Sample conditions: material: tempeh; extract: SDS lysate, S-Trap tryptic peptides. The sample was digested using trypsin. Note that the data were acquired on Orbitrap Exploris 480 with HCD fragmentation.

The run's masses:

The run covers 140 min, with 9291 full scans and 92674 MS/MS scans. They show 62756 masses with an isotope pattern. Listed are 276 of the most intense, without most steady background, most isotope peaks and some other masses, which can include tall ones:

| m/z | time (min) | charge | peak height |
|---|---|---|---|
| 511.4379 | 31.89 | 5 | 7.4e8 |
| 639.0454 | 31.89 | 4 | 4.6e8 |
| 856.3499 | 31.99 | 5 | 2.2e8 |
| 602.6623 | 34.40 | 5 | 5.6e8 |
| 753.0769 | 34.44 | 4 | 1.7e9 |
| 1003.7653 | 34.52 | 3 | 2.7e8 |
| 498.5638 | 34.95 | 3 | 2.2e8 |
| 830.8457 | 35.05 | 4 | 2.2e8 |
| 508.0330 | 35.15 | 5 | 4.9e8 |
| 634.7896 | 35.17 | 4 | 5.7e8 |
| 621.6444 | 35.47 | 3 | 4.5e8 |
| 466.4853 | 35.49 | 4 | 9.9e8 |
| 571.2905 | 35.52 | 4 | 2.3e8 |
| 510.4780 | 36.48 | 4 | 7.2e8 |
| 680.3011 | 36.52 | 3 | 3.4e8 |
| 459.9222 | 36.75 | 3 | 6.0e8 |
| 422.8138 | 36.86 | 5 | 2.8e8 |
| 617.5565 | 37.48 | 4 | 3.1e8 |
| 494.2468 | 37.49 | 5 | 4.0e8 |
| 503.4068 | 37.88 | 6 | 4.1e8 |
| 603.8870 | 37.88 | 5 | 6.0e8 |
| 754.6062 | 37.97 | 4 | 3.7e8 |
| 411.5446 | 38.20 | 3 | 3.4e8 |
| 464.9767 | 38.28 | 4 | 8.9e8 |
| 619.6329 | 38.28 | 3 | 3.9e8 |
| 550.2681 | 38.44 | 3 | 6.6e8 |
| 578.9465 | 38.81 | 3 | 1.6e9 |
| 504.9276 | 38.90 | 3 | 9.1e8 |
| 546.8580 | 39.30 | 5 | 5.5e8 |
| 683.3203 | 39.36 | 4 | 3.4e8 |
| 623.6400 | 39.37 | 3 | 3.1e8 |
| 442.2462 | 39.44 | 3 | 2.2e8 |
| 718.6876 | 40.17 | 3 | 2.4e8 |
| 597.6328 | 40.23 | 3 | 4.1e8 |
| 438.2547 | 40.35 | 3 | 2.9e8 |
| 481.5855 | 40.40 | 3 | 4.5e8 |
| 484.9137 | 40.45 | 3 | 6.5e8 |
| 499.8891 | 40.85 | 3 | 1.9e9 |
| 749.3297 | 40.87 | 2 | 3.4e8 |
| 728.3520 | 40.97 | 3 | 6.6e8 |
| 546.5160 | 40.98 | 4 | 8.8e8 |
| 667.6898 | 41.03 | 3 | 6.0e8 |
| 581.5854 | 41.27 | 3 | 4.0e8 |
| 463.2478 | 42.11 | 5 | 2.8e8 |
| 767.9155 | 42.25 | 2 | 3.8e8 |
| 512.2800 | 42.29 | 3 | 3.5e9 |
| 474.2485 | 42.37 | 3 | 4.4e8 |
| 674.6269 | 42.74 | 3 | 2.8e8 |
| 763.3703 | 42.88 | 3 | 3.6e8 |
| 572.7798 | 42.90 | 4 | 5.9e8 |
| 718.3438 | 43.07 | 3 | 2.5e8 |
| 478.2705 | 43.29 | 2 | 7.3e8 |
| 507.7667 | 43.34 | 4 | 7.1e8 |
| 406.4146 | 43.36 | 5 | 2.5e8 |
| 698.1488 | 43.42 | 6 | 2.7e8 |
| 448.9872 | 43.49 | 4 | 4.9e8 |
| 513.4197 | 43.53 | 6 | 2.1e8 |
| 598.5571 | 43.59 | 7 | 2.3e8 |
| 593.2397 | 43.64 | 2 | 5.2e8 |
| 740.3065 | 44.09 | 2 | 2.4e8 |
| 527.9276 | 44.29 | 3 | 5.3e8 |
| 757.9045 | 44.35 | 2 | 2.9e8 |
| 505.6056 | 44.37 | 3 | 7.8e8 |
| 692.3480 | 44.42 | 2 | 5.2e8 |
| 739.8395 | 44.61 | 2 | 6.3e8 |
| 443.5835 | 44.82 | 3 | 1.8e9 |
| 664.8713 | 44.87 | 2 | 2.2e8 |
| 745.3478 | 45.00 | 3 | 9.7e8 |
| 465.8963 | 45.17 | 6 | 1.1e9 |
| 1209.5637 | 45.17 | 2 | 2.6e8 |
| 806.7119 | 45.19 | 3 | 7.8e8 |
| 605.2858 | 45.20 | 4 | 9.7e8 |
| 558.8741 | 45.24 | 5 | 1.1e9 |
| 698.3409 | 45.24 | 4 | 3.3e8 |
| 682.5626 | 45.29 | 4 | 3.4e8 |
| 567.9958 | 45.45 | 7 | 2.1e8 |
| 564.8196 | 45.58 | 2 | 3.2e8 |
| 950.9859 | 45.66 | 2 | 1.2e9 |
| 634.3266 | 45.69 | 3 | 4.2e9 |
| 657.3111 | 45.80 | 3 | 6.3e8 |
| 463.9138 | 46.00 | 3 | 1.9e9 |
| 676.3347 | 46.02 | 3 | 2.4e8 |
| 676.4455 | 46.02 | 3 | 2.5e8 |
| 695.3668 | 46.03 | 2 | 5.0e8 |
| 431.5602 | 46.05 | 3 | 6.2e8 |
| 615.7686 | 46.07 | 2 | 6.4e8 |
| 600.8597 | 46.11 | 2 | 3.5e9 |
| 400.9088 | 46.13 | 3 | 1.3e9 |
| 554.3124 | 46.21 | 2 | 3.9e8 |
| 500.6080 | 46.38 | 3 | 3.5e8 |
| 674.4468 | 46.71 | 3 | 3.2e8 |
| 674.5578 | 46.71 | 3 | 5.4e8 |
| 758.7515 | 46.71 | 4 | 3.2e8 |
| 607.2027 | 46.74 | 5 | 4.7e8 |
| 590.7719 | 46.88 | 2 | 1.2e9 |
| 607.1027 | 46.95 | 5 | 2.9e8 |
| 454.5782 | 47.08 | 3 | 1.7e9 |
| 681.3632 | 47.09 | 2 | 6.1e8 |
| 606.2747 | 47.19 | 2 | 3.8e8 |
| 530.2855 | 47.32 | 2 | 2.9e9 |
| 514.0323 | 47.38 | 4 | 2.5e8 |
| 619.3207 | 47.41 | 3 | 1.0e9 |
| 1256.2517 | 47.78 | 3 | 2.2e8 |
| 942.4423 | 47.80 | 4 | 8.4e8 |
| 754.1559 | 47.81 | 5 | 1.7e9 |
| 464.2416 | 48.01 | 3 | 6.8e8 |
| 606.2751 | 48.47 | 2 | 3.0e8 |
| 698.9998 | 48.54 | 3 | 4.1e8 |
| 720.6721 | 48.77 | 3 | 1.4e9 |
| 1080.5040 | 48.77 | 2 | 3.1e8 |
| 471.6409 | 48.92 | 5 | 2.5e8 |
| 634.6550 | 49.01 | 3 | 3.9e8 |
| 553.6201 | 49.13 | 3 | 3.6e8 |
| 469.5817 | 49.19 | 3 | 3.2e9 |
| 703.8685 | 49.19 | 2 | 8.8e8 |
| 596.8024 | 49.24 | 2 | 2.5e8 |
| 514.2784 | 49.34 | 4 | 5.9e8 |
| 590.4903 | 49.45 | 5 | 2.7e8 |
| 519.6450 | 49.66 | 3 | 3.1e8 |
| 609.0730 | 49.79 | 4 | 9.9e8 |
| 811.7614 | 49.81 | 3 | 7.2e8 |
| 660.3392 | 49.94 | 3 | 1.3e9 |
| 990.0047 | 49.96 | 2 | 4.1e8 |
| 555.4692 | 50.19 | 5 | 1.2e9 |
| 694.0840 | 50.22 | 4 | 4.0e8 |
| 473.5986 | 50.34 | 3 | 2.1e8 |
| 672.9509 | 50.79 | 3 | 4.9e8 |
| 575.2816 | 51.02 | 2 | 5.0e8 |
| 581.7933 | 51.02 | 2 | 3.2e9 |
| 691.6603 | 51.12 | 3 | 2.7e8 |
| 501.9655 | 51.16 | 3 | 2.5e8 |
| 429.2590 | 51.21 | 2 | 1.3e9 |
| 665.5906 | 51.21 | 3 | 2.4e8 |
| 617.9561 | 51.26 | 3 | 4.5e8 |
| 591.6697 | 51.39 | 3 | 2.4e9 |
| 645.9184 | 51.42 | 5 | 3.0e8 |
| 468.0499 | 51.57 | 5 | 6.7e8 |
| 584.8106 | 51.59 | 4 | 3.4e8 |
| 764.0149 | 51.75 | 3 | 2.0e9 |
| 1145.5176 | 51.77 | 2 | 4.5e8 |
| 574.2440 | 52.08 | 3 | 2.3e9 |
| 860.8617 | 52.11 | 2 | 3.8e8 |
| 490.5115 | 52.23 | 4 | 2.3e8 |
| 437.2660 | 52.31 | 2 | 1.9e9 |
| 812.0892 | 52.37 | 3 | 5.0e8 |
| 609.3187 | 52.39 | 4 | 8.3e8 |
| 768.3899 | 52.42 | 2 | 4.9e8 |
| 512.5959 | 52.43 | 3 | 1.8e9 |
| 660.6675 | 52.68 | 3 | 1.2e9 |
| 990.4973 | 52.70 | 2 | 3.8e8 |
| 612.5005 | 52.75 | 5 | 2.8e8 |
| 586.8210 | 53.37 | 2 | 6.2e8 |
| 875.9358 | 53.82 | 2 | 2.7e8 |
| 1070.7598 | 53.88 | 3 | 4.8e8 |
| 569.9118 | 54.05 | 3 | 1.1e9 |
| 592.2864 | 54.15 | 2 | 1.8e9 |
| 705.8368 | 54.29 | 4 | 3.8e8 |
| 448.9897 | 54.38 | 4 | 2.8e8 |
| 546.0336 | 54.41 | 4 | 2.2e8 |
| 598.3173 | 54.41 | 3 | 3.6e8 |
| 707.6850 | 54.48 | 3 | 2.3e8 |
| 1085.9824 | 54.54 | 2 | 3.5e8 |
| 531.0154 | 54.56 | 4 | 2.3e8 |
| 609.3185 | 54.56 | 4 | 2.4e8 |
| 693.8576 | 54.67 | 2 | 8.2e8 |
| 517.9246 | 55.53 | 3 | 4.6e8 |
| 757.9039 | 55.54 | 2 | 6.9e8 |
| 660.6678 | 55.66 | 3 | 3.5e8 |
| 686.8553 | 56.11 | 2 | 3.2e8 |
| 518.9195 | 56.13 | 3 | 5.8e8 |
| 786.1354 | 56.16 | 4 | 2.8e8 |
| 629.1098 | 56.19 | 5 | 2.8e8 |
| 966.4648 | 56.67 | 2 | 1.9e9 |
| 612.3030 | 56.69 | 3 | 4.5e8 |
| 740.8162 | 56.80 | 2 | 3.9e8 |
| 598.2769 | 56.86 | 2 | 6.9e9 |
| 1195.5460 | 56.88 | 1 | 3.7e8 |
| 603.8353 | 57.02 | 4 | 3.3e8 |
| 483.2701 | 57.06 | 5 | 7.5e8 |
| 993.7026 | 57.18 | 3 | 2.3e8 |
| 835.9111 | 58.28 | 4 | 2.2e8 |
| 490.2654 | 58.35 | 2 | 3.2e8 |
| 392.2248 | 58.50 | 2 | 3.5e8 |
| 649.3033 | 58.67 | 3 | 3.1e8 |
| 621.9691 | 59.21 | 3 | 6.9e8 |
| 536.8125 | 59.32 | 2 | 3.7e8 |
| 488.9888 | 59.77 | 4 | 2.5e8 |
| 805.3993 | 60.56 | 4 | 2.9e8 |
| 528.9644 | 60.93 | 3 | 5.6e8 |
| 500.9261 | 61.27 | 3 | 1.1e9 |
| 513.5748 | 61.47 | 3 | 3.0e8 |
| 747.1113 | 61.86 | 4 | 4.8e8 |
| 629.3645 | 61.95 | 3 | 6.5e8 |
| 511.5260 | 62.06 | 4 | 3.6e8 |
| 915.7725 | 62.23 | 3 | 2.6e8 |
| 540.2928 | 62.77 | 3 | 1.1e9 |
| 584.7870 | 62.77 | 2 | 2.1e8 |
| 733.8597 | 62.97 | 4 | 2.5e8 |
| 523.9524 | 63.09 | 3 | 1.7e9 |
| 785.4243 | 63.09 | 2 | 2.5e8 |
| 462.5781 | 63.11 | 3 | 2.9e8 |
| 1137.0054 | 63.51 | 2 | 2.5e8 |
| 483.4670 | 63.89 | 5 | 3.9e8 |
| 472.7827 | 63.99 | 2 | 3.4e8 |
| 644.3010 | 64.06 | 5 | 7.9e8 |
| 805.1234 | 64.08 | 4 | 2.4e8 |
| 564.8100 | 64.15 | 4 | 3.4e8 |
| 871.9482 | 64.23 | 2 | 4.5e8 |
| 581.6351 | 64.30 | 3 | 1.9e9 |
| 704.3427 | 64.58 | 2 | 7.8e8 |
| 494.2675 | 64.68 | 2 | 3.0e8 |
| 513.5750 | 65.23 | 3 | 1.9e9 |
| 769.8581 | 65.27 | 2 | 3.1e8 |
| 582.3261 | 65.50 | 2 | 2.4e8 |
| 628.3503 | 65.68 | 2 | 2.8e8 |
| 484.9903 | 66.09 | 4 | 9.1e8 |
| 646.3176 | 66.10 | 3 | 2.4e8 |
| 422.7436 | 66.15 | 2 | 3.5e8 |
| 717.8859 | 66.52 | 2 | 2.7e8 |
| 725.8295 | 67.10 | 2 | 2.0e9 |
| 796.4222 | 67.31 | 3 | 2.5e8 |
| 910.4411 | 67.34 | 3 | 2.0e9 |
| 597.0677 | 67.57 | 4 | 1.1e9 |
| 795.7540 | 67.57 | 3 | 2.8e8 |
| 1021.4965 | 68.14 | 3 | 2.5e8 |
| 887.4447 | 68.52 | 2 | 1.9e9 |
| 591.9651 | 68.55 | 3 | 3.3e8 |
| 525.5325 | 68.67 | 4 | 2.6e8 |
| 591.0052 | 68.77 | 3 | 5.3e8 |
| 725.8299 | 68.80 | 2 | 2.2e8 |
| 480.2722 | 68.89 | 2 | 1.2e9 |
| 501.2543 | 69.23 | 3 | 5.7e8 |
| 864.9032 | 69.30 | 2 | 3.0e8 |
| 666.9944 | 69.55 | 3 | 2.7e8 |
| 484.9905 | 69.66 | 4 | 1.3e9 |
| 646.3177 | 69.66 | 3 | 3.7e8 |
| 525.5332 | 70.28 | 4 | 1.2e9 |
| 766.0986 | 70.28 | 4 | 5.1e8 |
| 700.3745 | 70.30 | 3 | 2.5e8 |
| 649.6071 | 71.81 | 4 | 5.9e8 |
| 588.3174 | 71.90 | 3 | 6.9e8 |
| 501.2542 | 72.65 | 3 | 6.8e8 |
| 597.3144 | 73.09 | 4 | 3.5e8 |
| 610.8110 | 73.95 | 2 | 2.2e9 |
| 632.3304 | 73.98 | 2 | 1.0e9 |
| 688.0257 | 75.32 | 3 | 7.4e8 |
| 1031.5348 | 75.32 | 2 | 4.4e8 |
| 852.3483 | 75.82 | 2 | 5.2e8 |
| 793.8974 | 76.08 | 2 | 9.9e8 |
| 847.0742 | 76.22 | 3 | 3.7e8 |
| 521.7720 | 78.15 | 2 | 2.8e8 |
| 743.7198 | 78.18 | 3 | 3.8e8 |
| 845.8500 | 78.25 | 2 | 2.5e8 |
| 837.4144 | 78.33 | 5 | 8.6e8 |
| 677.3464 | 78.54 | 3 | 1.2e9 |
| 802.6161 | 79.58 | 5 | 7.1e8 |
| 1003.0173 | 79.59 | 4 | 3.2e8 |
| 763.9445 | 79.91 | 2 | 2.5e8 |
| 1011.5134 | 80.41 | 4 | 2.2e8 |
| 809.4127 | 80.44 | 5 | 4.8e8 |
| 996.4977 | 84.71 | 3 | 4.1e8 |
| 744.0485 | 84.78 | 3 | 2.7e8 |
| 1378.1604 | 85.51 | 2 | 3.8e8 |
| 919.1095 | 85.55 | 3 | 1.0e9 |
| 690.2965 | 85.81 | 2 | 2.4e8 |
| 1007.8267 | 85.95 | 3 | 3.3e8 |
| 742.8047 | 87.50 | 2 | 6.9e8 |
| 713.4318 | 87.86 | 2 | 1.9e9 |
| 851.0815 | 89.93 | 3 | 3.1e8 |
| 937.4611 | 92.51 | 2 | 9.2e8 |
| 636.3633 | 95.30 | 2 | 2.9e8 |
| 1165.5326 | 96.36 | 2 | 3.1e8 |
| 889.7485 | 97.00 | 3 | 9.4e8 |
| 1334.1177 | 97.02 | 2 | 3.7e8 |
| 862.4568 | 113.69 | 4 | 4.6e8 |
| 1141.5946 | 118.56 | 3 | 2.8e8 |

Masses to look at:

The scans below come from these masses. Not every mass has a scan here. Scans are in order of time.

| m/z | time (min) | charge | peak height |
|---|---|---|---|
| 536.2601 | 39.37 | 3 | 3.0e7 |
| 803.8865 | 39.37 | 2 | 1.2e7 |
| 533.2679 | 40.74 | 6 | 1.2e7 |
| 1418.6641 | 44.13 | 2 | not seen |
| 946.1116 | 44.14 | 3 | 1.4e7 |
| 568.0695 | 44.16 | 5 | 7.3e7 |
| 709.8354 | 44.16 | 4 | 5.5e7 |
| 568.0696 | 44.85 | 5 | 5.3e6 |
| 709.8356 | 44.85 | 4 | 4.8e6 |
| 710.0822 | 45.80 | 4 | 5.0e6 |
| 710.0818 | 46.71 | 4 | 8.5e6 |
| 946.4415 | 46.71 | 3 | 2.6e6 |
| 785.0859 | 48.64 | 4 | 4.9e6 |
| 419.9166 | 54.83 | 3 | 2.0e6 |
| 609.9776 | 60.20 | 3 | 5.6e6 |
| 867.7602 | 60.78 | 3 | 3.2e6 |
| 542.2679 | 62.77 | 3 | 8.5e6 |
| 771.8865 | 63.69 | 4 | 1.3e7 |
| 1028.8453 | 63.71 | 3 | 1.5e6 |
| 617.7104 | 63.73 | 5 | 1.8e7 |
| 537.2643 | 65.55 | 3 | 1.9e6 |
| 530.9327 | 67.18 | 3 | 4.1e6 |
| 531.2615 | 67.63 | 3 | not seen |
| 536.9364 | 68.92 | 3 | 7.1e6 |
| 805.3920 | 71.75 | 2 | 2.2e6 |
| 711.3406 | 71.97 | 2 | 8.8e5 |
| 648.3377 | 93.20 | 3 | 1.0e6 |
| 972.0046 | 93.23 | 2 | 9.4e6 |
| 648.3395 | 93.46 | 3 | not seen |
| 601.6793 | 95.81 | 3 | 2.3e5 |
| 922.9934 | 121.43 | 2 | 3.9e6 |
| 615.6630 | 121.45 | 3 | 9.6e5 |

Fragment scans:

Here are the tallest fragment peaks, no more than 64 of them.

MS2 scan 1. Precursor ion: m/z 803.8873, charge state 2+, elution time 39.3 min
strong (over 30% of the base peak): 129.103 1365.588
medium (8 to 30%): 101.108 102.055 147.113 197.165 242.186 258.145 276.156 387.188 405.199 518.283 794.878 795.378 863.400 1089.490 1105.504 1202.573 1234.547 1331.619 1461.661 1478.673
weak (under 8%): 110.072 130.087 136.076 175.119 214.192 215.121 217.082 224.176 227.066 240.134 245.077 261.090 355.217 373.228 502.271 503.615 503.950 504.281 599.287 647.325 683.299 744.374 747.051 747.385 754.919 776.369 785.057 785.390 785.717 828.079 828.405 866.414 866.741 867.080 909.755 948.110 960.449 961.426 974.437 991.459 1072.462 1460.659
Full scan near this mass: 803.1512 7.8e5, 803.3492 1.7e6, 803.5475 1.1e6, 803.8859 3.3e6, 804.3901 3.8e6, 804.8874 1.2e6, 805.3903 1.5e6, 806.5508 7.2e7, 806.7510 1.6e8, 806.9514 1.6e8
Assignment: KIMENQSEELEEK
ID confidence: firm
Annotation:
101.108: a1
102.055: immonium E
129.103: y1-H2O
130.087: y1-NH3
147.113: y1
214.192: a2
217.082: int(SE)
224.176: b2-H2O
242.186: b2
258.145: y2-H2O
261.090: int(ME)
276.156: y2
355.217: b3-H2O
373.228: b3
387.188: y3-H2O
405.199: y3
502.271: b4
518.283: y4
599.287: b5-NH3
647.325: y5
683.299: y11 2+
744.374: b6
776.369: y6
794.878: parent-H2O 2+
795.378: parent-NH3 2+
863.400: y7
960.449: b8
974.437: y8-NH3
991.459: y8
1072.462: b9-NH3
1089.490: b9
1105.504: y9
1202.573: b10
1234.547: y10
1331.619: b11
1365.588: y11
1460.659: b12
1461.661: b12 iso1
1478.673: y12

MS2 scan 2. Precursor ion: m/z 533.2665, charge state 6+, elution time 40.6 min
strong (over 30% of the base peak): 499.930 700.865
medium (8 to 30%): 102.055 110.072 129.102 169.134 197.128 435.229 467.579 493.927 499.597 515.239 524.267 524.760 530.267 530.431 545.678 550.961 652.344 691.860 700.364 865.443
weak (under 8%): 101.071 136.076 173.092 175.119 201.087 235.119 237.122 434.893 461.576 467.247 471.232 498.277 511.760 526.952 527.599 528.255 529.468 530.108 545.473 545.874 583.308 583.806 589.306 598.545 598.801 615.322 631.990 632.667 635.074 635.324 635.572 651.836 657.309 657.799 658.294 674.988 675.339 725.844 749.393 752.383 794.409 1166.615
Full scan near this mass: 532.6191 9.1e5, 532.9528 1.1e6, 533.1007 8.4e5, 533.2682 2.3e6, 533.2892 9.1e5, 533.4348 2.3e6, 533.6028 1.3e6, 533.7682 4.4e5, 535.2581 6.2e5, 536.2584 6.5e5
Assignment: unknown

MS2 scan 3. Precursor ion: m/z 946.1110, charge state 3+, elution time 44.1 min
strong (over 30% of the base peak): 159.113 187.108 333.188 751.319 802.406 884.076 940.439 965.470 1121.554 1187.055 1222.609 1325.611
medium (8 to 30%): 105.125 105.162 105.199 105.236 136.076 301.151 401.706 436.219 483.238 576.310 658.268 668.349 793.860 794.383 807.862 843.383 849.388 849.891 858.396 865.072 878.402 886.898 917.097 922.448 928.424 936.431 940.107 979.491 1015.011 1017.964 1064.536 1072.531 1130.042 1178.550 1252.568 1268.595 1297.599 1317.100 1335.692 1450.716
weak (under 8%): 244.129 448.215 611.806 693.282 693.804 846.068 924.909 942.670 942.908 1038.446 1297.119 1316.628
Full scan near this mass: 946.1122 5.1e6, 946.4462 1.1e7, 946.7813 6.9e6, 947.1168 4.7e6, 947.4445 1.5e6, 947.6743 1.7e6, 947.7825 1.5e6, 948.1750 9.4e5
Assignment: SVGGYNDDANKQHDITGVYPEKDTGR
ID confidence: firm
Annotation:
136.076: immonium Y
159.113: a2
187.108: b2
244.129: b3
301.151: b4
333.188: y3
401.706: y7 2+
448.215: y4
483.238: y8 2+
576.310: y5
611.806: y11 2+
668.349: y12 2+
693.282: b7
693.804: b13 2+
751.319: b14 2+
802.406: y7
807.862: b15 2+
849.388: b16-H2O 2+
849.891: b16-H2O 2+ iso1
865.072: y23 3+
884.076: y24 3+
886.898: b17 2+
917.097: y25 3+
936.431: b18 2+
940.107: parent-H2O 3+
940.439: parent-NH3 3+
965.470: y8
979.491: y17 2+
1015.011: y18 2+
1017.964: b19 2+
1064.536: y9
1072.531: y19 2+
1121.554: y10
1130.042: y20 2+
1178.550: y21-NH3 2+
1187.055: y21 2+
1222.609: y11
1252.568: b23 2+
1268.595: y22 2+
1317.100: y24-NH3 2+
1325.611: y24 2+
1335.692: y12
1450.716: y13

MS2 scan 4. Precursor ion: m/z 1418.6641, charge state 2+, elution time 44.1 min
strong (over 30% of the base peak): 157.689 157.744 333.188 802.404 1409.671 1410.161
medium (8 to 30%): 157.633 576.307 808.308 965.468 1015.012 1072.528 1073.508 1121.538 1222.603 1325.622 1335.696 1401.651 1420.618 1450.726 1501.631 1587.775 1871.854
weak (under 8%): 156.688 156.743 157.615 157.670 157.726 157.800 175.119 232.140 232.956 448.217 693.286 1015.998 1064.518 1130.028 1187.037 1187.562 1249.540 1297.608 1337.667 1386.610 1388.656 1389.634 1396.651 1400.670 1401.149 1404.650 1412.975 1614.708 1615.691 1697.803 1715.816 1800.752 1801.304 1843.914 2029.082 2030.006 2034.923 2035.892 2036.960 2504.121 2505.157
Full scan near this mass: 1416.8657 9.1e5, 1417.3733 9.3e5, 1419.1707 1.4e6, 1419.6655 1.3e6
The same neutral mass as scan 3, in a different charge state and at about the same time. Recurring here: scan 3's y11, y12, y13, y18 2+, y19 2+, y20 2+, y21 2+ and y24 2+.
Assignment: SVGGYNDDANKQHDITGVYPEKDTGR
ID confidence: firm
Annotation:
175.119: y1
232.140: y2
333.188: y3
448.217: y4
576.307: y5
693.286: b7
802.404: y7
808.308: b8
965.468: y8
1015.012: y18 2+
1064.518: y9
1072.528: y19 2+
1121.538: y10
1130.028: y20 2+
1187.037: y21 2+
1222.603: y11
1249.540: b12
1325.622: y24 2+
1335.696: y12
1386.610: b13
1409.671: parent-H2O 2+
1410.161: parent-NH3 2+
1450.726: y13
1501.631: b14
1587.775: y14
1614.708: b15
1697.803: y15-H2O
1715.816: y15
1843.914: y16
1871.854: b18
2034.923: b19
2504.121: b23

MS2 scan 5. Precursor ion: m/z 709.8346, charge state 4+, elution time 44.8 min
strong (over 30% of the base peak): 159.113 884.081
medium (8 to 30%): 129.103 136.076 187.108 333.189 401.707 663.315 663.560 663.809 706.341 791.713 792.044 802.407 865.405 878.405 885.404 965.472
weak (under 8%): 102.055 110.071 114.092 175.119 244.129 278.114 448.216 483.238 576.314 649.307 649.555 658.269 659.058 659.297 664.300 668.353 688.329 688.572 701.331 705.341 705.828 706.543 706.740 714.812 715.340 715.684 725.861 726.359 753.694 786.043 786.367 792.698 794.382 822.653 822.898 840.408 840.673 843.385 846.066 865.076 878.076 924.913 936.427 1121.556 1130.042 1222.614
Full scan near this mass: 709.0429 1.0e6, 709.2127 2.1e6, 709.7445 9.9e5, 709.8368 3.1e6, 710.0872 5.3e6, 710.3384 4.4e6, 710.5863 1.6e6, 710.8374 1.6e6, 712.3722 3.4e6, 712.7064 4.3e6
Same neutral mass as scan 3, in a different charge state. Recurring here: scan 3's y8, y8 2+, y10, y11, y12 2+, y20 2+, y23 3+ and y24 3+.
Assignment: SVGGYNDDANKQHDITGVYPEKDTGR
ID confidence: firm
Annotation:
102.055: immonium E
110.071: immonium H
136.076: immonium Y
159.113: a2
175.119: y1
187.108: b2
244.129: b3
278.114: int(YN)
333.189: y3
401.707: y7 2+
448.216: y4
483.238: y8 2+
576.314: y5
668.353: y12 2+
688.329: y6-NH3
705.341: y6
715.340: y19 3+
725.861: y13 2+
726.359: y13 2+ iso1
753.694: y20 3+
791.713: y21 3+
792.044: y21 3+ iso1
794.382: y14 2+
802.407: y7
846.066: y22 3+
865.076: y23 3+
865.405: y23 3+ iso1
884.081: y24 3+
936.427: b18 2+
965.472: y8
1121.556: y10
1130.042: y20 2+
1222.614: y11

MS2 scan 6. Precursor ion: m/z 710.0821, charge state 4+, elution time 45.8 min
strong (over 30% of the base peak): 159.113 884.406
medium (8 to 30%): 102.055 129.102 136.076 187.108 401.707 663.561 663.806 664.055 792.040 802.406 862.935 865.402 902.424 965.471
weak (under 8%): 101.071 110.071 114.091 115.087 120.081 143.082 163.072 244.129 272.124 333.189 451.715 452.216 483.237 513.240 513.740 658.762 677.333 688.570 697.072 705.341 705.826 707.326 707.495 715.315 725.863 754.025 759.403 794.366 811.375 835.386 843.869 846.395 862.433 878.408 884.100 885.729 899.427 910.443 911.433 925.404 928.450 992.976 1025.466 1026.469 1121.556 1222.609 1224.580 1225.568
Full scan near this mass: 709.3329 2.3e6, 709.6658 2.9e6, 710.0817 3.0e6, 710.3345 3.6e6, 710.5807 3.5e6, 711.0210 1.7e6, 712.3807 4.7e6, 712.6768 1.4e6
Assignment: SVGGYN(deam)DDANKQHDITGVYPEKDTGR
ID confidence: speculative
Other possibilities: SVGGYNDDAN(deam)KQHDITGVYPEKDTGR [speculative]; SVGGYNDDANKQHDITGVYPEKDTGR at M+1 [speculative]; SVGGYNDDANKQ(deam)HDITGVYPEKDTGR [speculative]
Annotation (top candidate):
101.071: immonium Q
102.055: immonium E
110.071: immonium H
136.076: immonium Y
159.113: a2
187.108: b2
244.129: b3
333.189: y3
401.707: y7 2+
483.237: y8 2+
705.826: parent-NH3 4+
725.863: y13 2+
792.040: y21 3+
802.406: y7
846.395: y22 3+
865.402: y23 3+
884.406: y24 3+
965.471: y8
1121.556: y10
1222.609: y11

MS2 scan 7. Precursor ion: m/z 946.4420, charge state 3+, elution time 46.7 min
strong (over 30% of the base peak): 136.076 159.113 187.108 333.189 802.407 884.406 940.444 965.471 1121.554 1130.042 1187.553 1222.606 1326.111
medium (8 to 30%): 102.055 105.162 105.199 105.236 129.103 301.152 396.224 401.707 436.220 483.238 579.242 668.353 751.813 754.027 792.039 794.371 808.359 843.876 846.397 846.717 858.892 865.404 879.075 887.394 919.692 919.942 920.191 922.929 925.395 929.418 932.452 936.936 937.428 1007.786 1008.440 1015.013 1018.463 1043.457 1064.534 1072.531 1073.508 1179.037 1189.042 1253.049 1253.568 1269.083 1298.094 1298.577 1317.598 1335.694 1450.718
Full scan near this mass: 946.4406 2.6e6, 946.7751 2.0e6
Compared with scan 4, this peptide measures about 0.99 Da heavier. Shared peaks include that scan's y9, y10, y11, y12, y13, y18 2+, y19 2+ and y20 2+. Shifted by that mass, divided by the ion's charge: scan 4's y21 2+ to 1187.553, y24 2+ to 1326.111.
Assignment: SVGGYN(deam)DDANKQHDITGVYPEKDTGR
ID confidence: firm
Annotation:
102.055: immonium E
136.076: immonium Y
159.113: a2
187.108: b2
301.152: b4
333.189: y3
401.707: y7 2+
483.238: y8 2+
579.242: b6
668.353: y12 2+
751.813: b14 2+
802.407: y7
808.359: b15 2+
858.892: b16 2+
865.404: y23 3+
884.406: y24 3+
887.394: b17 2+
936.936: b18 2+
940.444: parent-H2O 3+
965.471: y8
1015.013: y18 2+
1018.463: b19 2+
1064.534: y9
1072.531: y19 2+
1121.554: y10
1130.042: y20 2+
1179.037: y21-NH3 2+
1187.553: y21 2+
1222.606: y11
1253.049: b23 2+
1269.083: y22 2+
1317.598: y24-NH3 2+
1326.111: y24 2+
1335.694: y12
1450.718: y13

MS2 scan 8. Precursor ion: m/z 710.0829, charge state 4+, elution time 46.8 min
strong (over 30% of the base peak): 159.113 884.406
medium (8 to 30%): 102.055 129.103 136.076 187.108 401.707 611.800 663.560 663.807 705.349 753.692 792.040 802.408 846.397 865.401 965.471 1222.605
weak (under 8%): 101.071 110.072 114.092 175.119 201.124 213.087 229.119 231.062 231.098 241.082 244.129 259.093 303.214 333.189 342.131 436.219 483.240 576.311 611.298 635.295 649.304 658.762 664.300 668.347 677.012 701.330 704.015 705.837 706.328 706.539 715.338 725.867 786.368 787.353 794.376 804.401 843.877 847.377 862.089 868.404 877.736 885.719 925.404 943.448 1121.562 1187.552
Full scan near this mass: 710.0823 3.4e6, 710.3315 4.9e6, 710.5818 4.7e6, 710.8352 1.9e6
Assignment: SVGGYN(deam)DDANKQHDITGVYPEKDTGR
ID confidence: tentative
Other possibilities: SVGGYNDDAN(deam)KQHDITGVYPEKDTGR [speculative]; SVGGYNDDANKQ(deam)HDITGVYPEKDTGR [speculative]; SVGGYNDDANKQHDITGVYPEKDTGR at M+1 [speculative]
Annotation (top candidate):
101.071: immonium Q
102.055: immonium E
110.072: immonium H
136.076: immonium Y
159.113: a2
175.119: y1
187.108: b2
201.124: int(DI-CO)
229.119: int(DI)
231.062: int(N(deam)D)
244.129: b3
333.189: y3
401.707: y7 2+
483.240: y8 2+
576.311: y5
611.800: y11 2+
649.304: y23 4+
663.560: y24 4+
663.807: y24 4+ iso1
668.347: y12 2+
677.012: y18 3+
705.349: y6
725.867: y13 2+
753.692: y20 3+
792.040: y21 3+
802.408: y7
846.397: y22 3+
865.401: y23 3+
884.406: y24 3+
965.471: y8
1121.562: y10
1187.552: y21 2+
1222.605: y11

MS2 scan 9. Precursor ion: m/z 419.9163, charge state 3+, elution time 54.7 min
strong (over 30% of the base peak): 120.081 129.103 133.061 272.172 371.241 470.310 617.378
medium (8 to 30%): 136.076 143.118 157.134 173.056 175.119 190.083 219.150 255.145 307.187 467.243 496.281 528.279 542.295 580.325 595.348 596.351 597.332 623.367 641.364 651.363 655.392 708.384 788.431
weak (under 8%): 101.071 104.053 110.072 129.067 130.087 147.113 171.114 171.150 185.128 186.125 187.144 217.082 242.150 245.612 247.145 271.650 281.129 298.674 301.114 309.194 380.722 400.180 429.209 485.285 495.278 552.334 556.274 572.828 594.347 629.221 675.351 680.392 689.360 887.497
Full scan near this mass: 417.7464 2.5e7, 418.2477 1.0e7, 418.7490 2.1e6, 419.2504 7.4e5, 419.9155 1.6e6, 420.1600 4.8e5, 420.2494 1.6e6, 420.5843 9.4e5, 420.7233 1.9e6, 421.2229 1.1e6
Assignment: IKQGDVFVVPR
ID confidence: firm
Annotation:
101.071: immonium Q
120.081: immonium F
173.056: int(GD)
175.119: y1
186.125: y3 2+
219.150: int(VF-CO)
247.145: int(VF)
255.145: y2-NH3
271.650: b5 2+
272.172: y2
301.114: int(QGD)
309.194: y5 2+
371.241: y3
400.180: int(QGDV)
429.209: int(KQGD)
470.310: y4
542.295: b5
572.828: y10 2+
617.378: y5
641.364: b6
788.431: b7
887.497: b8

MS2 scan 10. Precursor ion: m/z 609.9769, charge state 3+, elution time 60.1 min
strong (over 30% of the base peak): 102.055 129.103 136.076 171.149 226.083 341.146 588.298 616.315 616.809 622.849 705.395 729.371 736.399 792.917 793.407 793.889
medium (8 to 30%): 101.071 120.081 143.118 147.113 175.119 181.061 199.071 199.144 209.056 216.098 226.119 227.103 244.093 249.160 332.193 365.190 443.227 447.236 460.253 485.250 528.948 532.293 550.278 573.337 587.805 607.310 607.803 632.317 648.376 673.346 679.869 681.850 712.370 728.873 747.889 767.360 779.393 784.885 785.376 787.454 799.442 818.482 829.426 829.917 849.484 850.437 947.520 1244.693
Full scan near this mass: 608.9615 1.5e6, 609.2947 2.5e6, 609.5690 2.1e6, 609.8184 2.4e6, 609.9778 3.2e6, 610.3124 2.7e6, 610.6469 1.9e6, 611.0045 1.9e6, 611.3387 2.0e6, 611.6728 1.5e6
Assignment: ENPENPSIELGPEFKK
ID confidence: firm
Annotation:
102.055: a1
120.081: immonium F
129.103: y1-H2O
147.113: y1
216.098: a2
226.083: b2-H2O
244.093: b2
341.146: b3
528.948: y14 3+
622.849: y11 2+
648.376: y5
679.869: y12 2+
705.395: y6
792.917: y14 2+
818.482: y7
947.520: y8
1244.693: y11

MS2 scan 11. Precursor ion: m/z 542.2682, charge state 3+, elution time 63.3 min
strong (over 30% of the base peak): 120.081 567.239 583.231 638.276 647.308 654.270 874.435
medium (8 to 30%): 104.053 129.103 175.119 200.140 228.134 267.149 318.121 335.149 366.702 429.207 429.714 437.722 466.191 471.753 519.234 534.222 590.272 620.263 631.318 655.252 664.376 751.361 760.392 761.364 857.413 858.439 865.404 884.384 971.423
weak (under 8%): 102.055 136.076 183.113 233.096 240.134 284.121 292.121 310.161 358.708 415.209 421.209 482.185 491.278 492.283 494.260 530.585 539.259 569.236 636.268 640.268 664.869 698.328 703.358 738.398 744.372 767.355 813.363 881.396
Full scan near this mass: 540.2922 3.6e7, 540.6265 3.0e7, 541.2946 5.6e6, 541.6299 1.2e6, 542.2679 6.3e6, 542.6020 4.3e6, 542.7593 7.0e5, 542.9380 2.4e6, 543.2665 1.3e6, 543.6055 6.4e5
Assignment: M(ox)EKELINLATMC(cam)R
ID confidence: firm
Annotation:
102.055: immonium E
104.053: immonium M
175.119: y1
200.140: int(IN-CO)
228.134: int(IN)
233.096: int(TM)
284.121: y4 2+
318.121: y2-NH3
335.149: y2
429.207: b7-NH3 2+
437.722: b7 2+
466.191: y3
494.260: b8 2+
534.222: b4
567.239: y4
620.263: y5-H2O
638.276: y5
647.308: b5
751.361: y6
760.392: b6
857.413: b7-NH3
865.404: y7
874.435: b7

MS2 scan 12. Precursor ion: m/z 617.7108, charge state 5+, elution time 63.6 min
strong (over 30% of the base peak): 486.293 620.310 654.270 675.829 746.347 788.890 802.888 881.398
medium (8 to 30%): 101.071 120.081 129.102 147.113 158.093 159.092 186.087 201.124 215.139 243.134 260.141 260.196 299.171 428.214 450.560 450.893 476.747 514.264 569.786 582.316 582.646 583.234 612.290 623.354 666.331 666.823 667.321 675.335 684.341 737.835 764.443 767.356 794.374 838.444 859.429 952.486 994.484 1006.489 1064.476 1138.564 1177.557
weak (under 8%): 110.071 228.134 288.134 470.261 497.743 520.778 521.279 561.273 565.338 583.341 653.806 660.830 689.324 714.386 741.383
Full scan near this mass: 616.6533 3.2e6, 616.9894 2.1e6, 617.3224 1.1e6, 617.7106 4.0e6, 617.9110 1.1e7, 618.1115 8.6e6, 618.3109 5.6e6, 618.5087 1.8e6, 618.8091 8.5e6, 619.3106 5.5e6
Assignment: NALEPDHRVESEGGLIQTWNSQHPELK
ID confidence: firm
Annotation:
101.071: immonium Q
110.071: immonium H
129.102: y1-H2O
147.113: y1
158.093: a2
159.092: immonium W
186.087: b2
215.139: int(LE-CO)
228.134: int(GGL)
243.134: int(LE)
260.141: int(TW-CO)
260.196: y2
288.134: int(TW)
299.171: b3
428.214: b4
476.747: y8 2+
486.293: y4
561.273: y9-NH3 2+
569.786: y9 2+
620.310: y10 2+
623.354: y5
675.335: y11-H2O 2+
675.829: y11-NH3 2+
684.341: y11 2+
689.324: b12 2+
737.835: b14-NH3 2+
746.347: b14 2+
794.374: b15-NH3 2+
802.888: b15 2+
838.444: y7
859.429: b16 2+
952.486: y8
1138.564: y9

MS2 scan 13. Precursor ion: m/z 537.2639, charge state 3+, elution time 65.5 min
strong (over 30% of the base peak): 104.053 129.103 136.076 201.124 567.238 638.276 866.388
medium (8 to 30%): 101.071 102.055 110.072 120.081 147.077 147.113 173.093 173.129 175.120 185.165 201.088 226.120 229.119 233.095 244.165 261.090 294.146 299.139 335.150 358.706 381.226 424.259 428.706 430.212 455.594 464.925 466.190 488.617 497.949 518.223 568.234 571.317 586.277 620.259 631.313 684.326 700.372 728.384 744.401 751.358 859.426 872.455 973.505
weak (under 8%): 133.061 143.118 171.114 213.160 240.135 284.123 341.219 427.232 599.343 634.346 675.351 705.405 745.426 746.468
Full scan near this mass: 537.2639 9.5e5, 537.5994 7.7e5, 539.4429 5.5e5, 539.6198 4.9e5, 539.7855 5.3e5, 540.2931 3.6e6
Compared with scan 11, the neutral mass is about 15.01 Da lighter. Shared peaks include that scan's y1, y2, y3, y4, y4 2+, y5 and y6. Moved by the same mass, divided by the ion's charge: scan 11's b7 to 859.426, b7 2+ to 430.212.
Assignment: MEKELIN(deam)LATMC(cam)R
ID confidence: firm
Annotation:
102.055: immonium E
104.053: immonium M
173.093: int(AT)
175.120: y1
201.124: int(IN(deam)-CO)
229.119: int(IN(deam))
233.095: a2
261.090: b2
284.123: y4 2+
335.150: y2
430.212: b7 2+
466.190: y3
518.223: b4
567.238: y4
620.259: y5-H2O
631.313: b5
638.276: y5
675.351: y11 2+
744.401: b6
751.358: y6
859.426: b7
866.388: y7

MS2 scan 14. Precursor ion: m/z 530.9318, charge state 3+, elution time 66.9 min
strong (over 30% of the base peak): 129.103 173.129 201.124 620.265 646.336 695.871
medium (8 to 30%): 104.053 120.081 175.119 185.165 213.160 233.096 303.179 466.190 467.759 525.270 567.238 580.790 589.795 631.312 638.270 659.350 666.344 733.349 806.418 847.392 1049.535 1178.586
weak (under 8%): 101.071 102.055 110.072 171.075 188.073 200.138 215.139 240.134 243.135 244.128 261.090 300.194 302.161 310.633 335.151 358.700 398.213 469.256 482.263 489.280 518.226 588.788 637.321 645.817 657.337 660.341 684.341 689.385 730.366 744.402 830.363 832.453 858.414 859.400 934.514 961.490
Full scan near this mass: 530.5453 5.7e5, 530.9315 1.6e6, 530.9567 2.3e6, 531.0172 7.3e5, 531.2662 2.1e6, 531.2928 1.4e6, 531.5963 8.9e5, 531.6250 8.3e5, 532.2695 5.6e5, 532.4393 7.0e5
Assignment: not identified

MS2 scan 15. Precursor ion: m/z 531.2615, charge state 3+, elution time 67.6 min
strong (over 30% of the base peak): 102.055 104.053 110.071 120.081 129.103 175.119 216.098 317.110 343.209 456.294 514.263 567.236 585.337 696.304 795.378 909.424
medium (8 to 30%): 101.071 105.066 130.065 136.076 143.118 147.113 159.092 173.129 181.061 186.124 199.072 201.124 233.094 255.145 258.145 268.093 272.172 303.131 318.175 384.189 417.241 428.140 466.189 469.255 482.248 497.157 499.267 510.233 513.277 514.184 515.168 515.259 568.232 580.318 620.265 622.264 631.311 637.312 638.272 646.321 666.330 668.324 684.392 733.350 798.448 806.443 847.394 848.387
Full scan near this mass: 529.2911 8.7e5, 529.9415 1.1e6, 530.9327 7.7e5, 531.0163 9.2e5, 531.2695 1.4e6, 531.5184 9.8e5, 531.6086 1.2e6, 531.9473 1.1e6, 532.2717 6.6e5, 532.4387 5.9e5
Compared with scan 13, the neutral mass is about 18.01 Da lighter. Shared peaks include that scan's b5, y1, y3, y4 and y5. Shifted by that mass: scan 13's y7 to 848.387.
Assignment: MEKELIN(-nh3)LATMC(cam)R
ID confidence: fair
Annotation:
102.055: immonium E
104.053: immonium M
175.119: y1
233.094: a2
466.189: y3
513.277: b9 2+
567.236: y4
620.265: y5-H2O
631.311: b5
638.272: y5
733.350: y6-H2O
848.387: y7

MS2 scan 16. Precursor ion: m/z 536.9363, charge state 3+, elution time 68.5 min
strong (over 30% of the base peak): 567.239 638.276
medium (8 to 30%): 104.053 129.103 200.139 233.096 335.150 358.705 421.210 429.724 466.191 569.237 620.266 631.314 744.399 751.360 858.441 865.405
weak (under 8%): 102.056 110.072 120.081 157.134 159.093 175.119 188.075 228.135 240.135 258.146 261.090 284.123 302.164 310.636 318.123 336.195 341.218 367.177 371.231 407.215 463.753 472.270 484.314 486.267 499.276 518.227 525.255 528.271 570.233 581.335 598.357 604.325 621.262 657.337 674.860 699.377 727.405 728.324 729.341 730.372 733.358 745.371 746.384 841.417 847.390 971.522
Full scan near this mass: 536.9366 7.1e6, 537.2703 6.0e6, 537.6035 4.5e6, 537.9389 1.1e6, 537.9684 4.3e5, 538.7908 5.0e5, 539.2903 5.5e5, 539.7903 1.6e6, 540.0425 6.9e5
Compared with scan 13, this peptide measures about 0.98 Da lighter. The peaks in common include scan 13's b6, y1, y2, y3, y4, y4 2+, y5 and y6. Shifted by that mass, divided by the ion's charge: scan 13's b7 to 858.441, b7 2+ to 429.724, y7 to 865.405, y11 2+ to 674.860.
Assignment: MEKELINLATMC(cam)R
ID confidence: firm
Annotation:
102.056: immonium E
104.053: immonium M
175.119: y1
200.139: int(IN-CO)
228.135: int(IN)
233.096: a2
240.135: int(EK-H2O)
258.146: int(EK)
261.090: b2
284.123: y4 2+
310.636: y5-H2O 2+
318.123: y2-NH3
335.150: y2
341.218: int(LIN)
367.177: y6-H2O 2+
371.231: int(KEL)
421.210: b7-NH3 2+
429.724: b7 2+
466.191: y3
484.314: int(KELI)
486.267: b8 2+
518.227: b4
567.239: y4
620.266: y5-H2O
631.314: b5
638.276: y5
674.860: y11 2+
730.372: y12-H2O 2+
744.399: b6
751.360: y6
841.417: b7-NH3
847.390: y7-H2O
858.441: b7
865.405: y7
971.522: b8

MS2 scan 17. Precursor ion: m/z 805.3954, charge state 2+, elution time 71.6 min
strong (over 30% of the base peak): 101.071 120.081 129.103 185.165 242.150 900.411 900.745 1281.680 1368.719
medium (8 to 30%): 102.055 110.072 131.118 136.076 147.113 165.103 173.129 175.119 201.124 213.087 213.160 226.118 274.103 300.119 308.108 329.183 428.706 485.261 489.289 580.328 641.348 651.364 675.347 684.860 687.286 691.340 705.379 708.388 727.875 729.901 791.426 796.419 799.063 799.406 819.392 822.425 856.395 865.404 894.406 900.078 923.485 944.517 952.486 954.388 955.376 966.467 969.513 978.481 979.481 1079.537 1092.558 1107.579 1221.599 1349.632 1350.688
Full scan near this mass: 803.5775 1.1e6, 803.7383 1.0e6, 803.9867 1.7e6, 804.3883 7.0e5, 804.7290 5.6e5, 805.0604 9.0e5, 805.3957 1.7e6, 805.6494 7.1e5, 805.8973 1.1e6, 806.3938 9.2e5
Assignment: no reliable match

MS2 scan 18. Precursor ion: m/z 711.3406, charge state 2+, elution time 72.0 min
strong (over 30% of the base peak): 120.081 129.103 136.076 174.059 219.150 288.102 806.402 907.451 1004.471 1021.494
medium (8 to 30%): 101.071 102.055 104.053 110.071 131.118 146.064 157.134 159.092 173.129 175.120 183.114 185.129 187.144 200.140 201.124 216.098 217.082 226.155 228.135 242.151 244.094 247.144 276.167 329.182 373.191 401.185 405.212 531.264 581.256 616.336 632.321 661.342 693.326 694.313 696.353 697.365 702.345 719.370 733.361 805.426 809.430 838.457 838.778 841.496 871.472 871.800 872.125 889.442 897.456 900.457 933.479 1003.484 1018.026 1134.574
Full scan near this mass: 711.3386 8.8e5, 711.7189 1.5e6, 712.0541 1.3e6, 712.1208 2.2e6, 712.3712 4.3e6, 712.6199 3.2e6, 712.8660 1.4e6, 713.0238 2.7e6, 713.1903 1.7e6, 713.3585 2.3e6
Assignment: (ac)-MNLNTSSNLETR
ID confidence: firm
Annotation:
102.055: immonium E
104.053: immonium M
146.064: a1
174.059: b1
175.120: y1
200.140: int(NL-CO)
216.098: int(NT)
228.135: int(NL)
276.167: y2
288.102: b2
329.182: int(LNT)
373.191: a3
401.185: b3
405.212: y3
719.370: y6
806.402: y7
889.442: y8-H2O
907.451: y8
1003.484: y9-H2O
1004.471: y9-NH3
1021.494: y9
1134.574: y10

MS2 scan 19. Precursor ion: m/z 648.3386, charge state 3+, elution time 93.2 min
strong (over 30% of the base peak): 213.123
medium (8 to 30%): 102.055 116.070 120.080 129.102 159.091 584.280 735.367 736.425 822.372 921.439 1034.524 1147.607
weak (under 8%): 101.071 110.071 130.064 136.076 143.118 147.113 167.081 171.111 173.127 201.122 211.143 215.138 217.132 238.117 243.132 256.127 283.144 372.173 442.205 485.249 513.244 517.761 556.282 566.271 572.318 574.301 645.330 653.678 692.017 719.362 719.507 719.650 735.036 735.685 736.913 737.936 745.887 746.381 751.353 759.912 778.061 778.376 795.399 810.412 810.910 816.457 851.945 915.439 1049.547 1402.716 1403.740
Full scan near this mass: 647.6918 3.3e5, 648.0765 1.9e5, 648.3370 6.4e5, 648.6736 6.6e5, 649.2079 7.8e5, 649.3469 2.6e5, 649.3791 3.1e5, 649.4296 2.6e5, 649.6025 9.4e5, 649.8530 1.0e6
Assignment: AVDAQHEAVILPSAWAAPP
ID confidence: good
Annotation:
101.071: immonium Q
102.055: immonium E
110.071: immonium H
116.070: y1
143.118: a2
159.091: immonium W
171.111: b2
211.143: int(LP)
213.123: y2
238.117: int(PSA-H2O)
256.127: int(PSA)
442.205: int(PSAW)
513.244: int(PSAWA)
517.761: b10 2+
574.301: b11 2+
584.280: int(PSAWAA)
778.376: y8-H2O
822.372: b8
921.439: b9
1034.524: b10
1147.607: b11
1402.716: b14

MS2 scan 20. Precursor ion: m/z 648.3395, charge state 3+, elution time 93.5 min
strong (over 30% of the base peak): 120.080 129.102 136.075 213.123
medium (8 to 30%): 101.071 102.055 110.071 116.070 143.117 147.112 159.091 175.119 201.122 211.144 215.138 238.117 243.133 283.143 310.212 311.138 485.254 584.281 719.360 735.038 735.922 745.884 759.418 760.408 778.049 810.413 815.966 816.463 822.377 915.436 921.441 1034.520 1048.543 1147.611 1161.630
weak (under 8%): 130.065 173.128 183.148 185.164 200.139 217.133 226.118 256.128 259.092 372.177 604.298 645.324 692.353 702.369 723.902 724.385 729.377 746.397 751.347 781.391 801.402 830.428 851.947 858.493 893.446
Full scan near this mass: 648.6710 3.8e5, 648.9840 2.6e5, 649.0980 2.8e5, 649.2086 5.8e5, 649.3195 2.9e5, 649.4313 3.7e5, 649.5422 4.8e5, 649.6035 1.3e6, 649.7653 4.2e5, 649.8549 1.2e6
Same precursor as scan 19 and at about the same time. Shared peaks include scan 19's b8, b9, b10, b11, y1 and y2.
Assignment: AVDAQHEAVILPSAWAAPP
ID confidence: good
Annotation:
101.071: immonium Q
102.055: immonium E
110.071: immonium H
116.070: y1
143.117: a2
159.091: immonium W
213.123: y2
238.117: int(PSA-H2O)
256.128: int(PSA)
584.281: int(PSAWAA)
751.347: b7
822.377: b8
830.428: b16 2+
893.446: a9
921.441: b9
1034.520: b10
1147.611: b11

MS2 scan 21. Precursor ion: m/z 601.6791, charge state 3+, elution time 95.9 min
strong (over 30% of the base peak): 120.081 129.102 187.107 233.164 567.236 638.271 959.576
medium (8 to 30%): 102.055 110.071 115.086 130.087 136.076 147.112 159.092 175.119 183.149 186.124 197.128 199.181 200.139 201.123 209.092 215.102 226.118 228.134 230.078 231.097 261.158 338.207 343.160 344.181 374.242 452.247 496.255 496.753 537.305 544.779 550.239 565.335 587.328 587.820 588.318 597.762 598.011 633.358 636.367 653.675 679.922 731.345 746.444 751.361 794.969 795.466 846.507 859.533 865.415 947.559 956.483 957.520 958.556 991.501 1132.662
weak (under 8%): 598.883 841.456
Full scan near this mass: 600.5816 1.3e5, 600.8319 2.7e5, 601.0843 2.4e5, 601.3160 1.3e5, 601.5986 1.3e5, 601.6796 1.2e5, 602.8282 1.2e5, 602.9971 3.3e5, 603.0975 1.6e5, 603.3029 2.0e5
Assignment: DVTELIGKTPLVYLNK
ID confidence: tentative
Other possibilities: DVTELIGKTPIVYLNK [tentative]
The I/L forms fit the peaks equally well.
Annotation (top candidate):
102.055: immonium E
129.102: y1-H2O
130.087: y1-NH3
136.076: immonium Y
147.112: y1
187.107: a2
215.102: b2
261.158: y2
344.181: int(TEL)
374.242: y3
537.305: y4
636.367: y5
679.922: y12 2+
794.969: y14 2+
795.466: y14 2+ iso1
846.507: y7
947.559: y8
957.520: b9
1132.662: y10

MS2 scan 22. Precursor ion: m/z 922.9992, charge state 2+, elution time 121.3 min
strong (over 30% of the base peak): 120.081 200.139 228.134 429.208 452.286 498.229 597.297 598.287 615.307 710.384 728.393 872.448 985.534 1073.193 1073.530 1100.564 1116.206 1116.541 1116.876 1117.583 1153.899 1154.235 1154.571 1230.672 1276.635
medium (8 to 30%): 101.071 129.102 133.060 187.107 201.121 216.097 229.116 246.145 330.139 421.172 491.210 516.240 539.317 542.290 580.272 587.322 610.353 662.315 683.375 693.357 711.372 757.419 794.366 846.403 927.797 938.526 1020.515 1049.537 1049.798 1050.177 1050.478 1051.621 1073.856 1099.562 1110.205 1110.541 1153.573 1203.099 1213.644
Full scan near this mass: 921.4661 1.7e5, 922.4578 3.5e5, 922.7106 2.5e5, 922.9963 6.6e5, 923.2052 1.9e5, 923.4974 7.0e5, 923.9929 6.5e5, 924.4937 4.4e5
Assignment: SVSQNVLPLLQSAFDLN
ID confidence: firm
Annotation:
101.071: immonium Q
120.081: immonium F
133.060: y1
187.107: b2
228.134: y2-H2O
229.116: y2-NH3
246.145: y2
330.139: int(SQN)
421.172: int(SAFD)
429.208: int(VSQN)
452.286: int(PLLQ)
491.210: y4-NH3
498.229: b5-H2O
516.240: b5
539.317: int(PLLQS)
597.297: b6-H2O
598.287: b6-NH3
610.353: int(PLLQSA)
615.307: b6
710.384: b7-H2O
711.372: b7-NH3
728.393: b7
794.366: y7
938.526: b9
1051.621: b10
1100.564: y10-NH3
1117.583: y10
1213.644: y11-NH3
1230.672: y11

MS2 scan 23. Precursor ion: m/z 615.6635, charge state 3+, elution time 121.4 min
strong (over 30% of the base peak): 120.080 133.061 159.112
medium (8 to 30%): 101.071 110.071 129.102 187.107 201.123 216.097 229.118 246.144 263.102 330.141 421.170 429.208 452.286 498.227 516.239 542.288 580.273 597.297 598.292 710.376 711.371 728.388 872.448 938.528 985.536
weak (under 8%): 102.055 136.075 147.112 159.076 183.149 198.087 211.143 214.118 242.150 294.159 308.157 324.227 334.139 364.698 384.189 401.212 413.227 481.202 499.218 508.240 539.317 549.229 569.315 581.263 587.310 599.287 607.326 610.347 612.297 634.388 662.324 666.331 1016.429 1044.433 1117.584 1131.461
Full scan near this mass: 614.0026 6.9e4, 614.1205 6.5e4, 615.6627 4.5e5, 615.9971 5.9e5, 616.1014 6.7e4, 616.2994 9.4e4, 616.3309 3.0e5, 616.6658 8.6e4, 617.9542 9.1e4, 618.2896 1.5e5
The same neutral mass as scan 22, in a different charge state and at about the same time. The peaks in common include that scan's b2, b5, b7, b9, y1, y2 and y10.
Assignment: SVSQNVLPLLQSAFDLN
ID confidence: good
Annotation:
101.071: immonium Q
120.080: immonium F
133.061: y1
159.076: int(SA)
159.112: a2
183.149: int(LP-CO)
187.107: b2
198.087: int(SQ-H2O)
211.143: int(LP)
214.118: int(NV)
216.097: int(SQ)
229.118: y2-NH3
242.150: int(LQ)
246.144: y2
263.102: int(FD)
324.227: int(LPL)
330.141: int(SQN)
334.139: int(AFD)
384.189: b4-H2O
421.170: int(SAFD)
429.208: int(VSQN)
452.286: int(PLLQ)
498.227: b5-H2O
499.218: b5-NH3
508.240: y4
516.239: b5
539.317: int(PLLQS)
597.297: b6-H2O
710.376: b7-H2O
711.371: b7-NH3
728.388: b7
938.528: b9
1117.584: y10

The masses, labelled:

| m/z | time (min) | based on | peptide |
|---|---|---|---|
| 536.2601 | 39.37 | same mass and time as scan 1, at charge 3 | KIMENQSEELEEK |
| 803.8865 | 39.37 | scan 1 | KIMENQSEELEEK |
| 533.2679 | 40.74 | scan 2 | unassigned |
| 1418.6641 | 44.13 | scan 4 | SVGGYNDDANKQHDITGVYPEKDTGR |
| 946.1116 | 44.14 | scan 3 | SVGGYNDDANKQHDITGVYPEKDTGR |
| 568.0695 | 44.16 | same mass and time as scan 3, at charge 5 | SVGGYNDDANKQHDITGVYPEKDTGR |
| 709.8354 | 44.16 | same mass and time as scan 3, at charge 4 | SVGGYNDDANKQHDITGVYPEKDTGR |
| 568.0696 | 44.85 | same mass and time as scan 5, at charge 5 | SVGGYNDDANKQHDITGVYPEKDTGR |
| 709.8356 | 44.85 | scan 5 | SVGGYNDDANKQHDITGVYPEKDTGR |
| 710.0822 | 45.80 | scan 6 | SVGGYN(deam)DDANKQHDITGVYPEKDTGR (modification uncertain) |
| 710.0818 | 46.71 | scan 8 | SVGGYN(deam)DDANKQHDITGVYPEKDTGR (modification uncertain) |
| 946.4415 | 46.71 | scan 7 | SVGGYN(deam)DDANKQHDITGVYPEKDTGR |
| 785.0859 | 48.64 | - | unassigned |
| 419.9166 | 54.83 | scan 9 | IKQGDVFVVPR |
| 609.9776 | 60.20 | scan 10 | ENPENPSIELGPEFKK |
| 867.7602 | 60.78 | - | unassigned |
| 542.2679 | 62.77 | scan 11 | M(ox)EKELINLATMC(cam)R |
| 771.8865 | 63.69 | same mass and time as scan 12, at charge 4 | NALEPDHRVESEGGLIQTWNSQHPELK |
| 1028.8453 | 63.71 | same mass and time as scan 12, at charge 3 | NALEPDHRVESEGGLIQTWNSQHPELK |
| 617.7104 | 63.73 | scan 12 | NALEPDHRVESEGGLIQTWNSQHPELK |
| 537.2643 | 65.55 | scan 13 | MEKELIN(deam)LATMC(cam)R |
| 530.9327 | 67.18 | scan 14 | unassigned |
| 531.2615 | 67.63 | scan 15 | MEKELIN(-nh3)LATMC(cam)R (uncertain) |
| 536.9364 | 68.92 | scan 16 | MEKELINLATMC(cam)R |
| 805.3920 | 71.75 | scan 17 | unassigned |
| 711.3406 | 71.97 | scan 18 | (ac)-MNLNTSSNLETR |
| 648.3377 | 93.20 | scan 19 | AVDAQHEAVILPSAWAAPP |
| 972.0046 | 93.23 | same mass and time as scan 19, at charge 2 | AVDAQHEAVILPSAWAAPP |
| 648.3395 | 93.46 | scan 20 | AVDAQHEAVILPSAWAAPP |
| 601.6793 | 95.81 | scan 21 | DVTELIGKTPLVYLNK (I or L uncertain) |
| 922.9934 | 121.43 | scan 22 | SVSQNVLPLLQSAFDLN |
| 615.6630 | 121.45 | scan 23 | SVSQNVLPLLQSAFDLN |